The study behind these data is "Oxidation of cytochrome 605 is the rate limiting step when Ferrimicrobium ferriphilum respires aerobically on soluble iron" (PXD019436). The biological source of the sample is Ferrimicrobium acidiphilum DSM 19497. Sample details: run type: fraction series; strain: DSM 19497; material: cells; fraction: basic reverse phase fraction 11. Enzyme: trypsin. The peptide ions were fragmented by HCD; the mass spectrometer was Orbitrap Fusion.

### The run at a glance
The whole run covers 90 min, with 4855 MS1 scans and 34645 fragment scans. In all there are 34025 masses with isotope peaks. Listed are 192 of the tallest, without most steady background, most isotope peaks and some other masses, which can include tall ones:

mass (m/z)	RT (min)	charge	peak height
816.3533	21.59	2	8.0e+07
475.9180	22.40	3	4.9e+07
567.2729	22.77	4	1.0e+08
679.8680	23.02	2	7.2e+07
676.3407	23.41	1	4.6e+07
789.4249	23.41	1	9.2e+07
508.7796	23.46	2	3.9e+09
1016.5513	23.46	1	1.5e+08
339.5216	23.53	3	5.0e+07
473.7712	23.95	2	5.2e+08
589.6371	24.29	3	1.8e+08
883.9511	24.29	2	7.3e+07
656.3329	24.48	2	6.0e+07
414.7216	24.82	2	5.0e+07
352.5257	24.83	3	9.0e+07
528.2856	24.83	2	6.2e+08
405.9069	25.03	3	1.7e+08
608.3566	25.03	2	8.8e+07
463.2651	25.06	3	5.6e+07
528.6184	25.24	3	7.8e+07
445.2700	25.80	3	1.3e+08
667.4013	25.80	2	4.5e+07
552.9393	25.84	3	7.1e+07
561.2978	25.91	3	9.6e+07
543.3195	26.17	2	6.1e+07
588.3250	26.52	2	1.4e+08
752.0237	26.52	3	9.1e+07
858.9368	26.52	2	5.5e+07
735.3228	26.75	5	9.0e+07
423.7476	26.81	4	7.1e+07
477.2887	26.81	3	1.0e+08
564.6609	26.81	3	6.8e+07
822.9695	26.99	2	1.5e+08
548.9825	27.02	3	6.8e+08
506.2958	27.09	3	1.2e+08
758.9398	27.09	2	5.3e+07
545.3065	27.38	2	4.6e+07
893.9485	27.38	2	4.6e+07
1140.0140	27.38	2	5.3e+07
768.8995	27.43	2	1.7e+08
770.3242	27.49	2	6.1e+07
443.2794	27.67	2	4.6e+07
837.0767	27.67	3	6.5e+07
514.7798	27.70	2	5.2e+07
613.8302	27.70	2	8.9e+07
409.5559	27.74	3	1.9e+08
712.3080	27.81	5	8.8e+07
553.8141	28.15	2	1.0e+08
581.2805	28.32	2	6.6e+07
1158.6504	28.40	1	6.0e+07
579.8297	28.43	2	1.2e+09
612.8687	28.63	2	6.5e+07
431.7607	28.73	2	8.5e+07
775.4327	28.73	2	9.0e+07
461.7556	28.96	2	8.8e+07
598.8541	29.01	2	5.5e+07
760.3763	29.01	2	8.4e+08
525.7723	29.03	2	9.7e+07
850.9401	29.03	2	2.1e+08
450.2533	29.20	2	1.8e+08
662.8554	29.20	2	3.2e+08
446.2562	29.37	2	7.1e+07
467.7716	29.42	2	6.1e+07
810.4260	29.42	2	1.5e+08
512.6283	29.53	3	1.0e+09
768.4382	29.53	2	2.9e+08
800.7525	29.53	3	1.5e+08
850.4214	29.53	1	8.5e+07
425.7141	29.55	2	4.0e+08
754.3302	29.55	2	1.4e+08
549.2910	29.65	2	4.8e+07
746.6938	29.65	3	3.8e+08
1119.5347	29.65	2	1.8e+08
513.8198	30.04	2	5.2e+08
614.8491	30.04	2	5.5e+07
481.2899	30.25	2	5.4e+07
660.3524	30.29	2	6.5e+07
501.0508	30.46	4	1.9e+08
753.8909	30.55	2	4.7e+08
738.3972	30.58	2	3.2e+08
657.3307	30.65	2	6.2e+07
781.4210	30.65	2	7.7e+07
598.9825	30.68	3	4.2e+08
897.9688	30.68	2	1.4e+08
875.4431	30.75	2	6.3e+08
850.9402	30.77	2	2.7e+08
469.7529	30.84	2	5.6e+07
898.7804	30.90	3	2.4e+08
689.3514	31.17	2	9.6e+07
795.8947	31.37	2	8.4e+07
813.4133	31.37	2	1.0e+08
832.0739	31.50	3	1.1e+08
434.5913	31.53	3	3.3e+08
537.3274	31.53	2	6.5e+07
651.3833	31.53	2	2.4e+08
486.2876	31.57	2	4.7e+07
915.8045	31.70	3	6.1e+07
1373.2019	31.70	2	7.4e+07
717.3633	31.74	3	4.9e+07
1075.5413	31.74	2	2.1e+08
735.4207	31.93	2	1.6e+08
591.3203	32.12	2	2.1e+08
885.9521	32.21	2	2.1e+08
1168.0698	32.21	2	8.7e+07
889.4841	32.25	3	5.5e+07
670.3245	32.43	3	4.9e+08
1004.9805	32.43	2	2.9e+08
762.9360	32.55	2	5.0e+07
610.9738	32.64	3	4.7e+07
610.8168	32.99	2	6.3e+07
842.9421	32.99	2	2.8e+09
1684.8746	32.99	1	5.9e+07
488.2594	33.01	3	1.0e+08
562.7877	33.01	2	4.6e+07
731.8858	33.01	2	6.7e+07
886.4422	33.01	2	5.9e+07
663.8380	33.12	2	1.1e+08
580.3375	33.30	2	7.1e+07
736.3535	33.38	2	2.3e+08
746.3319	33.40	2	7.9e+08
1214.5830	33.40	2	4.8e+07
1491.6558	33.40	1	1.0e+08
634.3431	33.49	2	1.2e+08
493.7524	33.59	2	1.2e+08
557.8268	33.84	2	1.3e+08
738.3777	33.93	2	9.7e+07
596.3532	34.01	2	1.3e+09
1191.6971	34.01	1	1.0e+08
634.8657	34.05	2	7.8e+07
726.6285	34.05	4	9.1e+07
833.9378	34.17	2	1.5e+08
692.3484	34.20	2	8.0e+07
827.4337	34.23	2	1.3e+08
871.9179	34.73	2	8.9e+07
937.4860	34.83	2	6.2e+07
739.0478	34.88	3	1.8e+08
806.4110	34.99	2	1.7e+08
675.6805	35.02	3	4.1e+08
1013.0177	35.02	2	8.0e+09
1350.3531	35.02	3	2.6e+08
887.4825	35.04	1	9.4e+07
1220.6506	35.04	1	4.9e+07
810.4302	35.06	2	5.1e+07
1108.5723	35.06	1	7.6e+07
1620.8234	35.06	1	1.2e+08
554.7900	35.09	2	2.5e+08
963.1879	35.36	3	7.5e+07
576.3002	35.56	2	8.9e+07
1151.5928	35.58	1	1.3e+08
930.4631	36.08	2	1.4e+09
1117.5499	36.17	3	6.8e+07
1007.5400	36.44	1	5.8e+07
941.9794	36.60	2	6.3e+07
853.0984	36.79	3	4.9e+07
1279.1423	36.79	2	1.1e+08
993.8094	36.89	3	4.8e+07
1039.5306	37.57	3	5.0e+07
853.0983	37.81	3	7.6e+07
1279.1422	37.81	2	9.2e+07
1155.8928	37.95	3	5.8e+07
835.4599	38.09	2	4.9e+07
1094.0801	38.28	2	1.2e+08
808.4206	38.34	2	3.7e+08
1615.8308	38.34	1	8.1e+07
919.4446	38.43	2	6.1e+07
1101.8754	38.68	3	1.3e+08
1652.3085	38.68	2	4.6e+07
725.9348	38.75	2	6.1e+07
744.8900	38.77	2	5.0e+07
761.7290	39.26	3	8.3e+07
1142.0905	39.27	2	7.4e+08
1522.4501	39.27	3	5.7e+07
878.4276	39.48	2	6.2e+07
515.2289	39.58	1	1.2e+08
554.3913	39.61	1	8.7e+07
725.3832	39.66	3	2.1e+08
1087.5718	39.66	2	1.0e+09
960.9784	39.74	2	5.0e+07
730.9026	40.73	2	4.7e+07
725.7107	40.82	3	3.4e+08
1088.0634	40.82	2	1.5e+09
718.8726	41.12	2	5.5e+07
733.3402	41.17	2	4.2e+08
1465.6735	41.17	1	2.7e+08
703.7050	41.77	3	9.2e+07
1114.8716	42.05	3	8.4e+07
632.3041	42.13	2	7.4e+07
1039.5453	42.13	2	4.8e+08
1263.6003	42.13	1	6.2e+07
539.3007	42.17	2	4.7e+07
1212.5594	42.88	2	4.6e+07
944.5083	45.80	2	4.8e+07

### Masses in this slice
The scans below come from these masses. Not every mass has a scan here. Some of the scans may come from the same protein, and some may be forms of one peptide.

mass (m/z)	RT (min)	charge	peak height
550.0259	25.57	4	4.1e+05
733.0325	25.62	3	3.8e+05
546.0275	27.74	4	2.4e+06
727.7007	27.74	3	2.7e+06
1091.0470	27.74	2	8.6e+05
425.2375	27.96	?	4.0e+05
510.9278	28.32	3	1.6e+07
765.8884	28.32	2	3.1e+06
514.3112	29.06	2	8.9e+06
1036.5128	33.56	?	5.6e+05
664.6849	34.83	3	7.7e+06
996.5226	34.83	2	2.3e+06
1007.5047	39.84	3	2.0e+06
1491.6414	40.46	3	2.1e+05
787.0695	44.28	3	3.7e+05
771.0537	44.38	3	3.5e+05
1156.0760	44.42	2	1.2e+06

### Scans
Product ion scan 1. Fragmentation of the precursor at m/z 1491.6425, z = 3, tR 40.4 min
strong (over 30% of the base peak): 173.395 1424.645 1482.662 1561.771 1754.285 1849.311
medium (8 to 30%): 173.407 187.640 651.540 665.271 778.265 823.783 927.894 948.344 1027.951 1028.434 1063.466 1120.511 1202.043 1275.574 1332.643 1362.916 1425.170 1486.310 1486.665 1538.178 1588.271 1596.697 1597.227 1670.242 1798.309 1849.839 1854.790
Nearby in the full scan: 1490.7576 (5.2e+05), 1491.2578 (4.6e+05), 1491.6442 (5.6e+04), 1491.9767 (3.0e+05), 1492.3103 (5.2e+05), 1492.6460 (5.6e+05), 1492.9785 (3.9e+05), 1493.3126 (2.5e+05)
Peak identities: y16 at 1854.790, y16(2+) at 927.894, y18(2+) at 1027.951, y19(2+) at 1063.466, y25(2+) at 1424.645, y28(2+) at 1596.697, y29(2+) at 1670.242, y31(2+) at 1754.285, b7 at 778.265, b9-18 at 948.344
Ranked matches:
* GDSEC(+57.02)TQTSPAFTQN(+0.98)GELFYIASIGPHDVNC(+57.02)YYGGC(+57.02)ATQR | 55%
Protein: WD40-like Beta Propeller Repeat protein (FEAC_03170, A0A0D8FXK3), if the peptide is right

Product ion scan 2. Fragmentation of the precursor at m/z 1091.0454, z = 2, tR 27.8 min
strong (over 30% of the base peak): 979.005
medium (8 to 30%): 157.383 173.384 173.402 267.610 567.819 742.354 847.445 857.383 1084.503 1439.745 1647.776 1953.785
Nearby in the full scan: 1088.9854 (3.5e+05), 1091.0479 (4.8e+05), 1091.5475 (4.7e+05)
Peak identities: y6 at 742.354, y7 at 857.383, y9 at 1084.503, y14 at 1647.776, y17(2+) at 979.005, b8 at 847.445, b13 at 1439.745
Ranked matches:
* SHPIVQGQHININ(+0.98)SFTMTR | 90%
Protein: WD40-like Beta Propeller Repeat protein (FEAC_03170, A0A0D8FXK3)

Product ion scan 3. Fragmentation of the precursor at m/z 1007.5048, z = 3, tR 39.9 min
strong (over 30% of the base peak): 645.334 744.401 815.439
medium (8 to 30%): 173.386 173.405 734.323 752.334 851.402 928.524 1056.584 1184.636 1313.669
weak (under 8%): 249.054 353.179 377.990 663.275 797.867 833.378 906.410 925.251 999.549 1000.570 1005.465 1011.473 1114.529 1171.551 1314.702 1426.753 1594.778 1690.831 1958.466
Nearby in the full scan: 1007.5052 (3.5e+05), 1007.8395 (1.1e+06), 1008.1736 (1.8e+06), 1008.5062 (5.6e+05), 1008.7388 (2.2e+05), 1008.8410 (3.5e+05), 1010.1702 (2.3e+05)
Peak identities: y6 at 645.334, y7 at 744.401, y8 at 815.439, y9 at 928.524, y10 at 999.549, y11 at 1056.584, y12 at 1184.636, y13 at 1313.669, y14 at 1426.753, b7 at 752.334, b8 at 851.402, b6-18 at 663.275, b7-18 at 734.323, b8-18 at 833.378, b10-18 at 1005.465, b17-17 at 1690.831
Ranked matches:
* TFVDSMAVTANGSELALEQGAIAVPASQSR | 90%
Protein: WD40-like Beta Propeller Repeat protein (FEAC_03170, A0A0D8FXK3)

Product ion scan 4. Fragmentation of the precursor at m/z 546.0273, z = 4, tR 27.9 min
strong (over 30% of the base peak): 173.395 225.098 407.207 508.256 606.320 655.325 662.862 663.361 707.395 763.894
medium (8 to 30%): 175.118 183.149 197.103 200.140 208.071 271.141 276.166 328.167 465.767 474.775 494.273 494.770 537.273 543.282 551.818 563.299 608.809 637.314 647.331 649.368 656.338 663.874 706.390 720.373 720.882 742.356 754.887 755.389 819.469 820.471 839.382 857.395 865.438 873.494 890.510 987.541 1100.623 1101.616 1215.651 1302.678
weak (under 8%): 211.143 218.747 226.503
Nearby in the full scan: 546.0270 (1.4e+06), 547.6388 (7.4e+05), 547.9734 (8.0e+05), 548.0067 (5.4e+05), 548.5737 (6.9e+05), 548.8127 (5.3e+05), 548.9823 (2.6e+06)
Peak identities: y1 at 175.118, y2 at 276.166, y3 at 407.207, y4 at 508.256, y5 at 655.325, y5(2+) at 328.167, y6 at 742.356, y7 at 857.395, b2 at 225.098, b11(2+) at 606.320, b12(2+) at 662.862, b13(2+) at 720.373, b14(2+) at 763.894, y5-18 at 637.314, y7-18 at 839.382, b14-18(2+) at 754.887, a2 at 197.103, internal PI-28 at 183.149, internal PI at 211.143, b12(2+)+i at 663.361, b13(2+)+i at 720.882, b14-18(2+)+i at 755.389
Ranked matches:
* SHPIVQGQHININ(+0.98)SFTMTR | 98%
Protein: WD40-like Beta Propeller Repeat protein (FEAC_03170, A0A0D8FXK3)

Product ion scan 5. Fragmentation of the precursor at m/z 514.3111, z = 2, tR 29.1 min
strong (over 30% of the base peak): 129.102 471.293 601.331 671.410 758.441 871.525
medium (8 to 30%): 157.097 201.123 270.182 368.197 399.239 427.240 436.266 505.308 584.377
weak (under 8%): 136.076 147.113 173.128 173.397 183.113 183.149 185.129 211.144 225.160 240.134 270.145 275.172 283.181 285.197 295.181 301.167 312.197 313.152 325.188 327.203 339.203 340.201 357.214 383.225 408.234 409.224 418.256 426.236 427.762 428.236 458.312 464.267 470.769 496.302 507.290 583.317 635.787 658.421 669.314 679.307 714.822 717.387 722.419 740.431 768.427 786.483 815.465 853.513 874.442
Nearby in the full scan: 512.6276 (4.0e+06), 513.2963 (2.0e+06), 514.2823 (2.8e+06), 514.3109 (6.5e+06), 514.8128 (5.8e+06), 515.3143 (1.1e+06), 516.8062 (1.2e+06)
Peak identities: y1 at 147.113, y3 at 275.172, y5 at 471.293, y6 at 584.377, y7 at 671.410, y8 at 758.441, y9 at 871.525, y9(2+) at 436.266, b2 at 157.097, b3 at 270.182, b4 at 357.214, y2-17 at 201.123, y7-18(2+) at 327.203, y8-18 at 740.431, y9-18 at 853.513, b4-18 at 339.203, b5-18 at 426.236, a2 at 129.102, precursor-18(2+) at 505.308, internal LP-28 at 183.149, internal LP at 211.144, internal PVGA at 325.188
Ranked matches:
* GVLSSLPVGAK | 99%
Protein: Pyrroline-5-carboxylate reductase (proC, A0A0D8FWI9)

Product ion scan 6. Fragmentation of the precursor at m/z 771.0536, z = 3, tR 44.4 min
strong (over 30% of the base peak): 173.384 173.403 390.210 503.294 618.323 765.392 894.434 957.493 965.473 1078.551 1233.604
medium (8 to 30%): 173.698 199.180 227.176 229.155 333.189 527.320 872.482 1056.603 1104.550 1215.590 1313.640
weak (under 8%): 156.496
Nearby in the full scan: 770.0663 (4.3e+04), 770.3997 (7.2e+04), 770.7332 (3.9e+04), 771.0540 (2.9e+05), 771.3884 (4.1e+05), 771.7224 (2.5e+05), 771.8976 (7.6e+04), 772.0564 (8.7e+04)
Peak identities: y3 at 333.189, y4 at 390.210, y5 at 503.294, y6 at 618.323, y7 at 765.392, y8 at 894.434, y9 at 965.473, y10 at 1078.551, b2 at 227.176, b6 at 527.320, b10 at 957.493, b11 at 1104.550, b12 at 1233.604, b12-18 at 1215.590, a2 at 199.180
Ranked matches:
* LIAGATSLDDFELAEFDIGSAR | 99%
Protein: Ubiquinone biosynthesis O-methyltransferase (ubiG2, A0A0D8FUY8)

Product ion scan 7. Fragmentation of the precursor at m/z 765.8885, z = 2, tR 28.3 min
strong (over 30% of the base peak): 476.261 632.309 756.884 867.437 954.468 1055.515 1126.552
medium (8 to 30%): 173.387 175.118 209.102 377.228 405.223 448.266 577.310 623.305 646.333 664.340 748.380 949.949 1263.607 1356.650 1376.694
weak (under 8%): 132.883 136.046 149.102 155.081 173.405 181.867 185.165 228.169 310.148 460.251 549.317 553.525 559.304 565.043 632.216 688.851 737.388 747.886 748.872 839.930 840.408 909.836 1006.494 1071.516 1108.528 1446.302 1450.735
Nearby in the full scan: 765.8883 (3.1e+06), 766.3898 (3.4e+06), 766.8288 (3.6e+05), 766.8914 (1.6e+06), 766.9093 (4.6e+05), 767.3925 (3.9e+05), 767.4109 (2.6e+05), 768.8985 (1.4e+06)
Peak identities: y1 at 175.118, y4 at 460.251, y7 at 867.437, y8 at 954.468, y9 at 1055.515, y10 at 1126.552, y11 at 1263.607, y11(2+) at 632.309, y12 at 1376.694, y12(2+) at 688.851, b2 at 155.081, b4 at 405.223, b5 at 476.261, b6 at 577.310, b7 at 664.340, b10 at 1071.516, b13 at 1356.650, b7-18 at 646.333, a4 at 377.228, a5 at 448.266, a6 at 549.317, precursor-18(2+) at 756.884, internal HA at 209.102, internal HAT at 310.148
Ranked matches:
* GPLHATSPFYGIDR | 99%
Protein: Ubiquinone biosynthesis O-methyltransferase (ubiG2, A0A0D8FUY8)

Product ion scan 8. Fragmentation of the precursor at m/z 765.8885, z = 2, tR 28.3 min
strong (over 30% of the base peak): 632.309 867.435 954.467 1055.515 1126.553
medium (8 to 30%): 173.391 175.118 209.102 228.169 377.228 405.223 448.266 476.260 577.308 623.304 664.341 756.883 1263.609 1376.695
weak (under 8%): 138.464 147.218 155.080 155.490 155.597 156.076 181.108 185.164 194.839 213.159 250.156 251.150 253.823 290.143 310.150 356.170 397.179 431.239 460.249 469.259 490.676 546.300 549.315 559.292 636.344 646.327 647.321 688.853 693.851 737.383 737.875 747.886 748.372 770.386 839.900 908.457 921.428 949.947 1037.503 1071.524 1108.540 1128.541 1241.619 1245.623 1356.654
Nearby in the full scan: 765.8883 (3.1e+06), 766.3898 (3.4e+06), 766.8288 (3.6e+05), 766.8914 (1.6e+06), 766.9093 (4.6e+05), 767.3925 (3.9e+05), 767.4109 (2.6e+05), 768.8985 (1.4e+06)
The same precursor as scan 7 and at about the same time. The peaks in common include scan 7's y7, y8, y9, y10, y11, y11(2+), y12 and y12(2+).
Peak identities: y1 at 175.118, y2 at 290.143, y4 at 460.249, y5 at 623.304, y6 at 770.386, y7 at 867.435, y8 at 954.467, y9 at 1055.515, y10 at 1126.553, y11 at 1263.609, y11(2+) at 632.309, y12 at 1376.695, y12(2+) at 688.853, y13(2+) at 737.383, b2 at 155.080, b4 at 405.223, b5 at 476.260, b6 at 577.308, b7 at 664.341, b9 at 908.457, b10 at 1071.524, b11 at 1128.541, b12 at 1241.619, b13 at 1356.654, y9-18 at 1037.503, y10-18 at 1108.540, b3-18 at 250.156, b6-18 at 559.292, b7-18 at 646.327, a4 at 377.228, a5 at 448.266, a6 at 549.315, a7 at 636.344, precursor-18(2+) at 756.883, internal HA-28 at 181.108, internal HA at 209.102, internal LH at 251.150, internal HAT at 310.150, internal HATS at 397.179
Ranked matches:
* GPLHATSPFYGIDR | 99%
Protein: Ubiquinone biosynthesis O-methyltransferase (ubiG2, A0A0D8FUY8)

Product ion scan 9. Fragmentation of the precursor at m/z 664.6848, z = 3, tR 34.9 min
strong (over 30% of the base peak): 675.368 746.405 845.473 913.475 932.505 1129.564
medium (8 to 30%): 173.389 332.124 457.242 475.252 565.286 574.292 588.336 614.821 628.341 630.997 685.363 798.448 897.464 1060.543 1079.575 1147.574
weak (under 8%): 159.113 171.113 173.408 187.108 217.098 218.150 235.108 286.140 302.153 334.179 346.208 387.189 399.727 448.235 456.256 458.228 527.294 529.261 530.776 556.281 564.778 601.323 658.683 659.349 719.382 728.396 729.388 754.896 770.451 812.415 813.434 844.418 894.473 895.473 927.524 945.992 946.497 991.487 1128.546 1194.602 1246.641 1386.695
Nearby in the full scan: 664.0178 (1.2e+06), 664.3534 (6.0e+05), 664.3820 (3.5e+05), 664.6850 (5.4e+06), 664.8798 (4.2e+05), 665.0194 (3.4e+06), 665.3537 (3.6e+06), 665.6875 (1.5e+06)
Peak identities: y2 at 218.150, y3 at 346.208, y4 at 475.252, y5 at 588.336, y6 at 675.368, y7 at 746.405, y8 at 845.473, y9 at 932.505, y10 at 1079.575, y11 at 1194.602, b4 at 456.256, b5 at 527.294, b6 at 628.341, b7 at 685.363, b8 at 798.448, b8(2+) at 399.727, b9 at 913.475, b9(2+) at 457.242, b10 at 1060.543, b10(2+) at 530.776, b11 at 1147.574, b11(2+) at 574.292, b12 at 1246.641, b13(2+) at 659.349, y4-17 at 458.228, y7-18 at 728.396, b7-18(2+) at 334.179, b9-18(2+) at 448.235, b11-18 at 1129.564, b11-18(2+) at 565.286, b12-18(2+) at 614.821, b14-18 at 1386.695, a8 at 770.451, precursor-18(3+) at 658.683, internal SV-28 at 159.113, internal GL at 171.113, internal SV at 187.108, internal FS-18 at 217.098, internal FS at 235.108, internal GLD at 286.140, internal TGLD at 387.189
Ranked matches:
* RGLEATGLDFSVASLEQAK | 99%
Protein: Ubiquinone biosynthesis O-methyltransferase (ubiG2, A0A0D8FUY8)

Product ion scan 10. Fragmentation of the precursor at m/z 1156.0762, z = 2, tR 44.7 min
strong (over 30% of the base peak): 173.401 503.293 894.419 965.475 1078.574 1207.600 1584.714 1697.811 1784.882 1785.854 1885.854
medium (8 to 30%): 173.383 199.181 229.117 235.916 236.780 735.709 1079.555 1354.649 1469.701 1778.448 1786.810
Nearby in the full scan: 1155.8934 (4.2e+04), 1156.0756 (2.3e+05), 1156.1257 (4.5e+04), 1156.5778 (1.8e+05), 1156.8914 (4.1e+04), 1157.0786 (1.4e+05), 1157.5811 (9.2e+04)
Same neutral mass as scan 6, in a different charge state and at about the same time. Recurring here: scan 6's y5, y8, y9 and y10.
Peak identities: y5 at 503.293, y8 at 894.419, y9 at 965.475, y10 at 1078.574, y11 at 1207.600, y12 at 1354.649, y13 at 1469.701, y14 at 1584.714, y15 at 1697.811, y17 at 1885.854, a2 at 199.181, internal LD at 229.117
Ranked matches:
* LIAGATSLDDFELAEFDIGSAR | 90%
Protein: Ubiquinone biosynthesis O-methyltransferase (ubiG2, A0A0D8FUY8)

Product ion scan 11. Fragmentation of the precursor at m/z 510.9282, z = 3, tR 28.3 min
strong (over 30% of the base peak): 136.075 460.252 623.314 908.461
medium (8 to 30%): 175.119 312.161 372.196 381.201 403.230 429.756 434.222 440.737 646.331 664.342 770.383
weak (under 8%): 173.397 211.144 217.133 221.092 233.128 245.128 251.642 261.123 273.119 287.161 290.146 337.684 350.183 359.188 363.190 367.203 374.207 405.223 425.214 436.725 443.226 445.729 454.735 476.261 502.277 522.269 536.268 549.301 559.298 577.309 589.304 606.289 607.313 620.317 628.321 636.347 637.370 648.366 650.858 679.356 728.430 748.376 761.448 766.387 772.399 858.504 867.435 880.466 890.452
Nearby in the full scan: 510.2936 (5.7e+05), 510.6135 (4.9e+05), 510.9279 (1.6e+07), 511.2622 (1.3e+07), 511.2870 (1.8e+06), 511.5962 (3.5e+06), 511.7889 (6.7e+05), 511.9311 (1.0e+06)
Same neutral mass as scan 7, at another charge and at about the same time. Recurring here: scan 7's b4, b5, b6, b7, y1, y4 and y7.
Peak identities: y1 at 175.119, y2 at 290.146, y3 at 403.230, y4 at 460.252, y5 at 623.314, y5(2+) at 312.161, y6 at 770.383, y7 at 867.435, y7(2+) at 434.222, b4 at 405.223, b5 at 476.261, b6 at 577.309, b7 at 664.342, b8(2+) at 381.201, b9 at 908.461, b9(2+) at 454.735, b10(2+) at 536.268, y2-17 at 273.119, y4-17 at 443.226, y5-17 at 606.289, y7-18(2+) at 425.214, b6-18 at 559.298, b7-18 at 646.331, b8-18(2+) at 372.196, b9-18 at 890.452, b9-18(2+) at 445.729, a7 at 636.347, a9 at 880.466, internal PL at 211.144, internal PF-28 at 217.133, internal YG at 221.092, internal PF at 245.128, Y immonium at 136.075
Ranked matches:
* GPLHATSPFYGIDR | 99%
Protein: Ubiquinone biosynthesis O-methyltransferase (ubiG2, A0A0D8FUY8)

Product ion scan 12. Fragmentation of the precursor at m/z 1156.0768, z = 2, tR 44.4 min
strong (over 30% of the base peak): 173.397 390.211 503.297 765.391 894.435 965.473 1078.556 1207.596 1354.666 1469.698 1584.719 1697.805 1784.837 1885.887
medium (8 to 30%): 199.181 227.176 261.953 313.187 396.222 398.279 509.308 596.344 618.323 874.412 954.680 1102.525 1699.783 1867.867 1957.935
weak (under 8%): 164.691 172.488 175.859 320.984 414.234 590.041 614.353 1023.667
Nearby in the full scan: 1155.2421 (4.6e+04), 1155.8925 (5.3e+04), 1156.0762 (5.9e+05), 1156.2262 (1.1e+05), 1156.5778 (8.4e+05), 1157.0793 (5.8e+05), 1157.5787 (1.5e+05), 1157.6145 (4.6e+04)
The same neutral mass as scan 6, at another charge and at about the same time. The peaks in common include scan 6's b2, y4, y5, y6, y7, y8, y9 and y10.
Peak identities: y4 at 390.211, y5 at 503.297, y6 at 618.323, y7 at 765.391, y8 at 894.435, y9 at 965.473, y10 at 1078.556, y11 at 1207.596, y12 at 1354.666, y13 at 1469.698, y14 at 1584.719, y15 at 1697.805, y16 at 1784.837, y17 at 1885.887, b2 at 227.176, b7 at 614.353, y17-18 at 1867.867, b6-18 at 509.308, b7-18 at 596.344, a2 at 199.181, internal IAGA at 313.187
Ranked matches:
* LIAGATSLDDFELAEFDIGSAR | 99%
Protein: Ubiquinone biosynthesis O-methyltransferase (ubiG2, A0A0D8FUY8)

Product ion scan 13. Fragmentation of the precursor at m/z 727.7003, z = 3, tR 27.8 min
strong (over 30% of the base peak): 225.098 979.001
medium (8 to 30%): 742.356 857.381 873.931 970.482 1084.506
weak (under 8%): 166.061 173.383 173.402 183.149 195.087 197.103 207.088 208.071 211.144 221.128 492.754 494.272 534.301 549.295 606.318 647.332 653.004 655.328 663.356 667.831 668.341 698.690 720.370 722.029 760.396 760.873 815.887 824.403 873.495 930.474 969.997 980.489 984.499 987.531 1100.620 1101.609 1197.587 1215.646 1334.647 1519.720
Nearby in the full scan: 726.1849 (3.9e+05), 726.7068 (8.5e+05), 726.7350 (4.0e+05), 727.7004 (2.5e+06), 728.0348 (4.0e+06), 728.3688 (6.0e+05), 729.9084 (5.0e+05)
Same neutral mass as scan 4, at another charge and at about the same time. Shared peaks include scan 4's b2, b11(2+), b13(2+), y5, y6 and y7.
Peak identities: y5 at 655.328, y6 at 742.356, y7 at 857.381, y9 at 1084.506, y10 at 1197.587, y11 at 1334.647, y11(2+) at 667.831, y13 at 1519.720, y14(2+) at 824.403, y15(2+) at 873.931, y16(2+) at 930.474, y17(2+) at 979.001, y17(3+) at 653.004, y18(3+) at 698.690, b2 at 225.098, b5 at 534.301, b9 at 984.499, b9(2+) at 492.754, b10(2+) at 549.295, b11(2+) at 606.318, b13(2+) at 720.370, y14-17(2+) at 815.887, y17-18(2+) at 969.997, b2-18 at 207.088, a2 at 197.103, precursor-17(3+) at 722.029, internal PI-28 at 183.149, internal PI at 211.144
Ranked matches:
* SHPIVQGQHININ(+0.98)SFTMTR | 99%
Protein: WD40-like Beta Propeller Repeat protein (FEAC_03170, A0A0D8FXK3)

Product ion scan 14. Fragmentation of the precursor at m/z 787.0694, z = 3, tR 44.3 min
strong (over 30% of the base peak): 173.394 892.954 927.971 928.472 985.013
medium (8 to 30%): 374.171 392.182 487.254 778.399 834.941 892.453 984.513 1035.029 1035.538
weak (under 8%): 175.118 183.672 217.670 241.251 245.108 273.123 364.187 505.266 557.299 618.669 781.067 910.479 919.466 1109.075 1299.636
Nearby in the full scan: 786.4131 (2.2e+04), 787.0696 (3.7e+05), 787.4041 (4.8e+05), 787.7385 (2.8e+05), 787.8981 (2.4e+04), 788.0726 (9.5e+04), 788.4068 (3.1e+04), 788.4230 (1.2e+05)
Peak identities: y1 at 175.118, y12(2+) at 778.399, y13(2+) at 834.941, y14(2+) at 892.453, y15(2+) at 927.971, y16(2+) at 984.513, y17(2+) at 1035.029, b3 at 392.182, b4 at 505.266, y15-17(2+) at 919.466, b2-18 at 273.123, b3-18 at 374.171, b4-18 at 487.254, a3 at 364.187, precursor-18(3+) at 781.067, y14(2+)+i at 892.954, y15(2+)+i at 928.472, y16(2+)+i at 985.013, y17(2+)+i at 1035.538
Ranked matches:
* (+42.01)-TFTIADLTRPEFEELIHER | 90%
Protein: Creatinine amidohydrolase (FEAC_21190, A0A0D8FV55)

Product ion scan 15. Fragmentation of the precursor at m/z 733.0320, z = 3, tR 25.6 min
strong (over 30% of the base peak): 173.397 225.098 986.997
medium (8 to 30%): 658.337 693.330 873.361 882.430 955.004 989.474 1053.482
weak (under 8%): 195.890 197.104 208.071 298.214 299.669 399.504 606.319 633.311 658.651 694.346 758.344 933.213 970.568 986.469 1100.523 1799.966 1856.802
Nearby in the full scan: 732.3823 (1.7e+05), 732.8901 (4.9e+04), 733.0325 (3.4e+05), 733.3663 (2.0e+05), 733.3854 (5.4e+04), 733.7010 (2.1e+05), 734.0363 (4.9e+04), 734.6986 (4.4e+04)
Relative to scan 4, the neutral mass is about 15.99 Da heavier. Recurring here: that scan's b2 and b11(2+). Moved by the same mass: that scan's y6 to 758.344.
Peak identities: y6 at 758.344, y7 at 873.361, y8 at 986.469, y9 at 1100.523, y17(2+) at 986.997, y17(3+) at 658.337, b2 at 225.098, b11(2+) at 606.319, y6-64 at 694.346, y17-64(2+) at 955.004, a2 at 197.104
Ranked matches:
* SHPIVQGQHININ(+0.98)SFTM(+15.99)TR | 85%
Protein: WD40-like Beta Propeller Repeat protein (FEAC_03170, A0A0D8FXK3)

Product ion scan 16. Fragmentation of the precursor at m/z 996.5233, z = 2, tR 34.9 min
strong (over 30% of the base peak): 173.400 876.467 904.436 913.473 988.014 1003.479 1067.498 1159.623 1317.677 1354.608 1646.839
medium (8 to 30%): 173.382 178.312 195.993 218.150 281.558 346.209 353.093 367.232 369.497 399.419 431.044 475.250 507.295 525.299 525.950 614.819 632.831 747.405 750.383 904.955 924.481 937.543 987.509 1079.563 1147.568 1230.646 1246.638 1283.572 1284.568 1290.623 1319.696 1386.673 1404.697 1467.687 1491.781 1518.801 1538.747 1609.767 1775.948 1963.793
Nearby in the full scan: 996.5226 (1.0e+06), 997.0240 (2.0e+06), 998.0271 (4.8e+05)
Same neutral mass as scan 9, at another charge and at about the same time. Recurring here: scan 9's b9, b11, b12, y2, y3, y4 and y10.
Peak identities: y2 at 218.150, y3 at 346.209, y4 at 475.250, y10 at 1079.563, b9 at 913.473, b11 at 1147.568, b12 at 1246.638, b13 at 1317.677, b14 at 1404.697, b16 at 1646.839, b12-18(2+) at 614.819, b15-18(2+) at 750.383, precursor-18(2+) at 987.509, precursor-17(2+) at 988.014
Ranked matches:
* RGLEATGLDFSVASLEQAK | 90%
Protein: Ubiquinone biosynthesis O-methyltransferase (ubiG2, A0A0D8FUY8)

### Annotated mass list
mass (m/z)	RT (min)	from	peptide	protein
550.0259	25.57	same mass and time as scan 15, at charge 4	SHPIVQGQHININ(+0.98)SFTM(+15.99)TR	WD40-like Beta Propeller Repeat protein (A0A0D8FXK3)
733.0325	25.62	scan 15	SHPIVQGQHININ(+0.98)SFTM(+15.99)TR	WD40-like Beta Propeller Repeat protein (A0A0D8FXK3)
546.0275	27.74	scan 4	SHPIVQGQHININ(+0.98)SFTMTR	WD40-like Beta Propeller Repeat protein (A0A0D8FXK3)
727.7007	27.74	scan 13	SHPIVQGQHININ(+0.98)SFTMTR	WD40-like Beta Propeller Repeat protein (A0A0D8FXK3)
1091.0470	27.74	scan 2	SHPIVQGQHININ(+0.98)SFTMTR	WD40-like Beta Propeller Repeat protein (A0A0D8FXK3)
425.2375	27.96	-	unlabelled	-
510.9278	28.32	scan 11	GPLHATSPFYGIDR	ubiG2
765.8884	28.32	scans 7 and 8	GPLHATSPFYGIDR	ubiG2
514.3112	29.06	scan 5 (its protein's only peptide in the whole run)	GVLSSLPVGAK	proC (rests on one peptide)
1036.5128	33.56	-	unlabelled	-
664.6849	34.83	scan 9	RGLEATGLDFSVASLEQAK	ubiG2
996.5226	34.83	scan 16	RGLEATGLDFSVASLEQAK	ubiG2
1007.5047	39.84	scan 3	TFVDSMAVTANGSELALEQGAIAVPASQSR	WD40-like Beta Propeller Repeat protein (A0A0D8FXK3)
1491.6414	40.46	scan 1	GDSEC(+57.02)TQTSPAFTQN(+0.98)GELFYIASIGPHDVNC(+57.02)YYGGC(+57.02)ATQR (uncertain)	WD40-like Beta Propeller Repeat protein (A0A0D8FXK3), if the peptide is right
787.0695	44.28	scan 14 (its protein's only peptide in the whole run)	(+42.01)-TFTIADLTRPEFEELIHER	Creatinine amidohydrolase (A0A0D8FV55) (rests on one peptide)
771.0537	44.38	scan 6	LIAGATSLDDFELAEFDIGSAR	ubiG2
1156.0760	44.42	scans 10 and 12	LIAGATSLDDFELAEFDIGSAR	ubiG2

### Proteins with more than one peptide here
- Scans 2, 3, 4, 13 and 15: 2 peptides of WD40-like Beta Propeller Repeat protein (FEAC_03170, A0A0D8FXK3). These scans cover residues 117-135 and 174-203 of its 331 residues. Scan 1 may belong here too.
- Scans 6, 7, 8, 9, 10, 11, 12 and 16: 3 peptides of Ubiquinone biosynthesis O-methyltransferase (ubiG2, A0A0D8FUY8). These scans cover residues 18-53 and 72-90 of its 269 residues.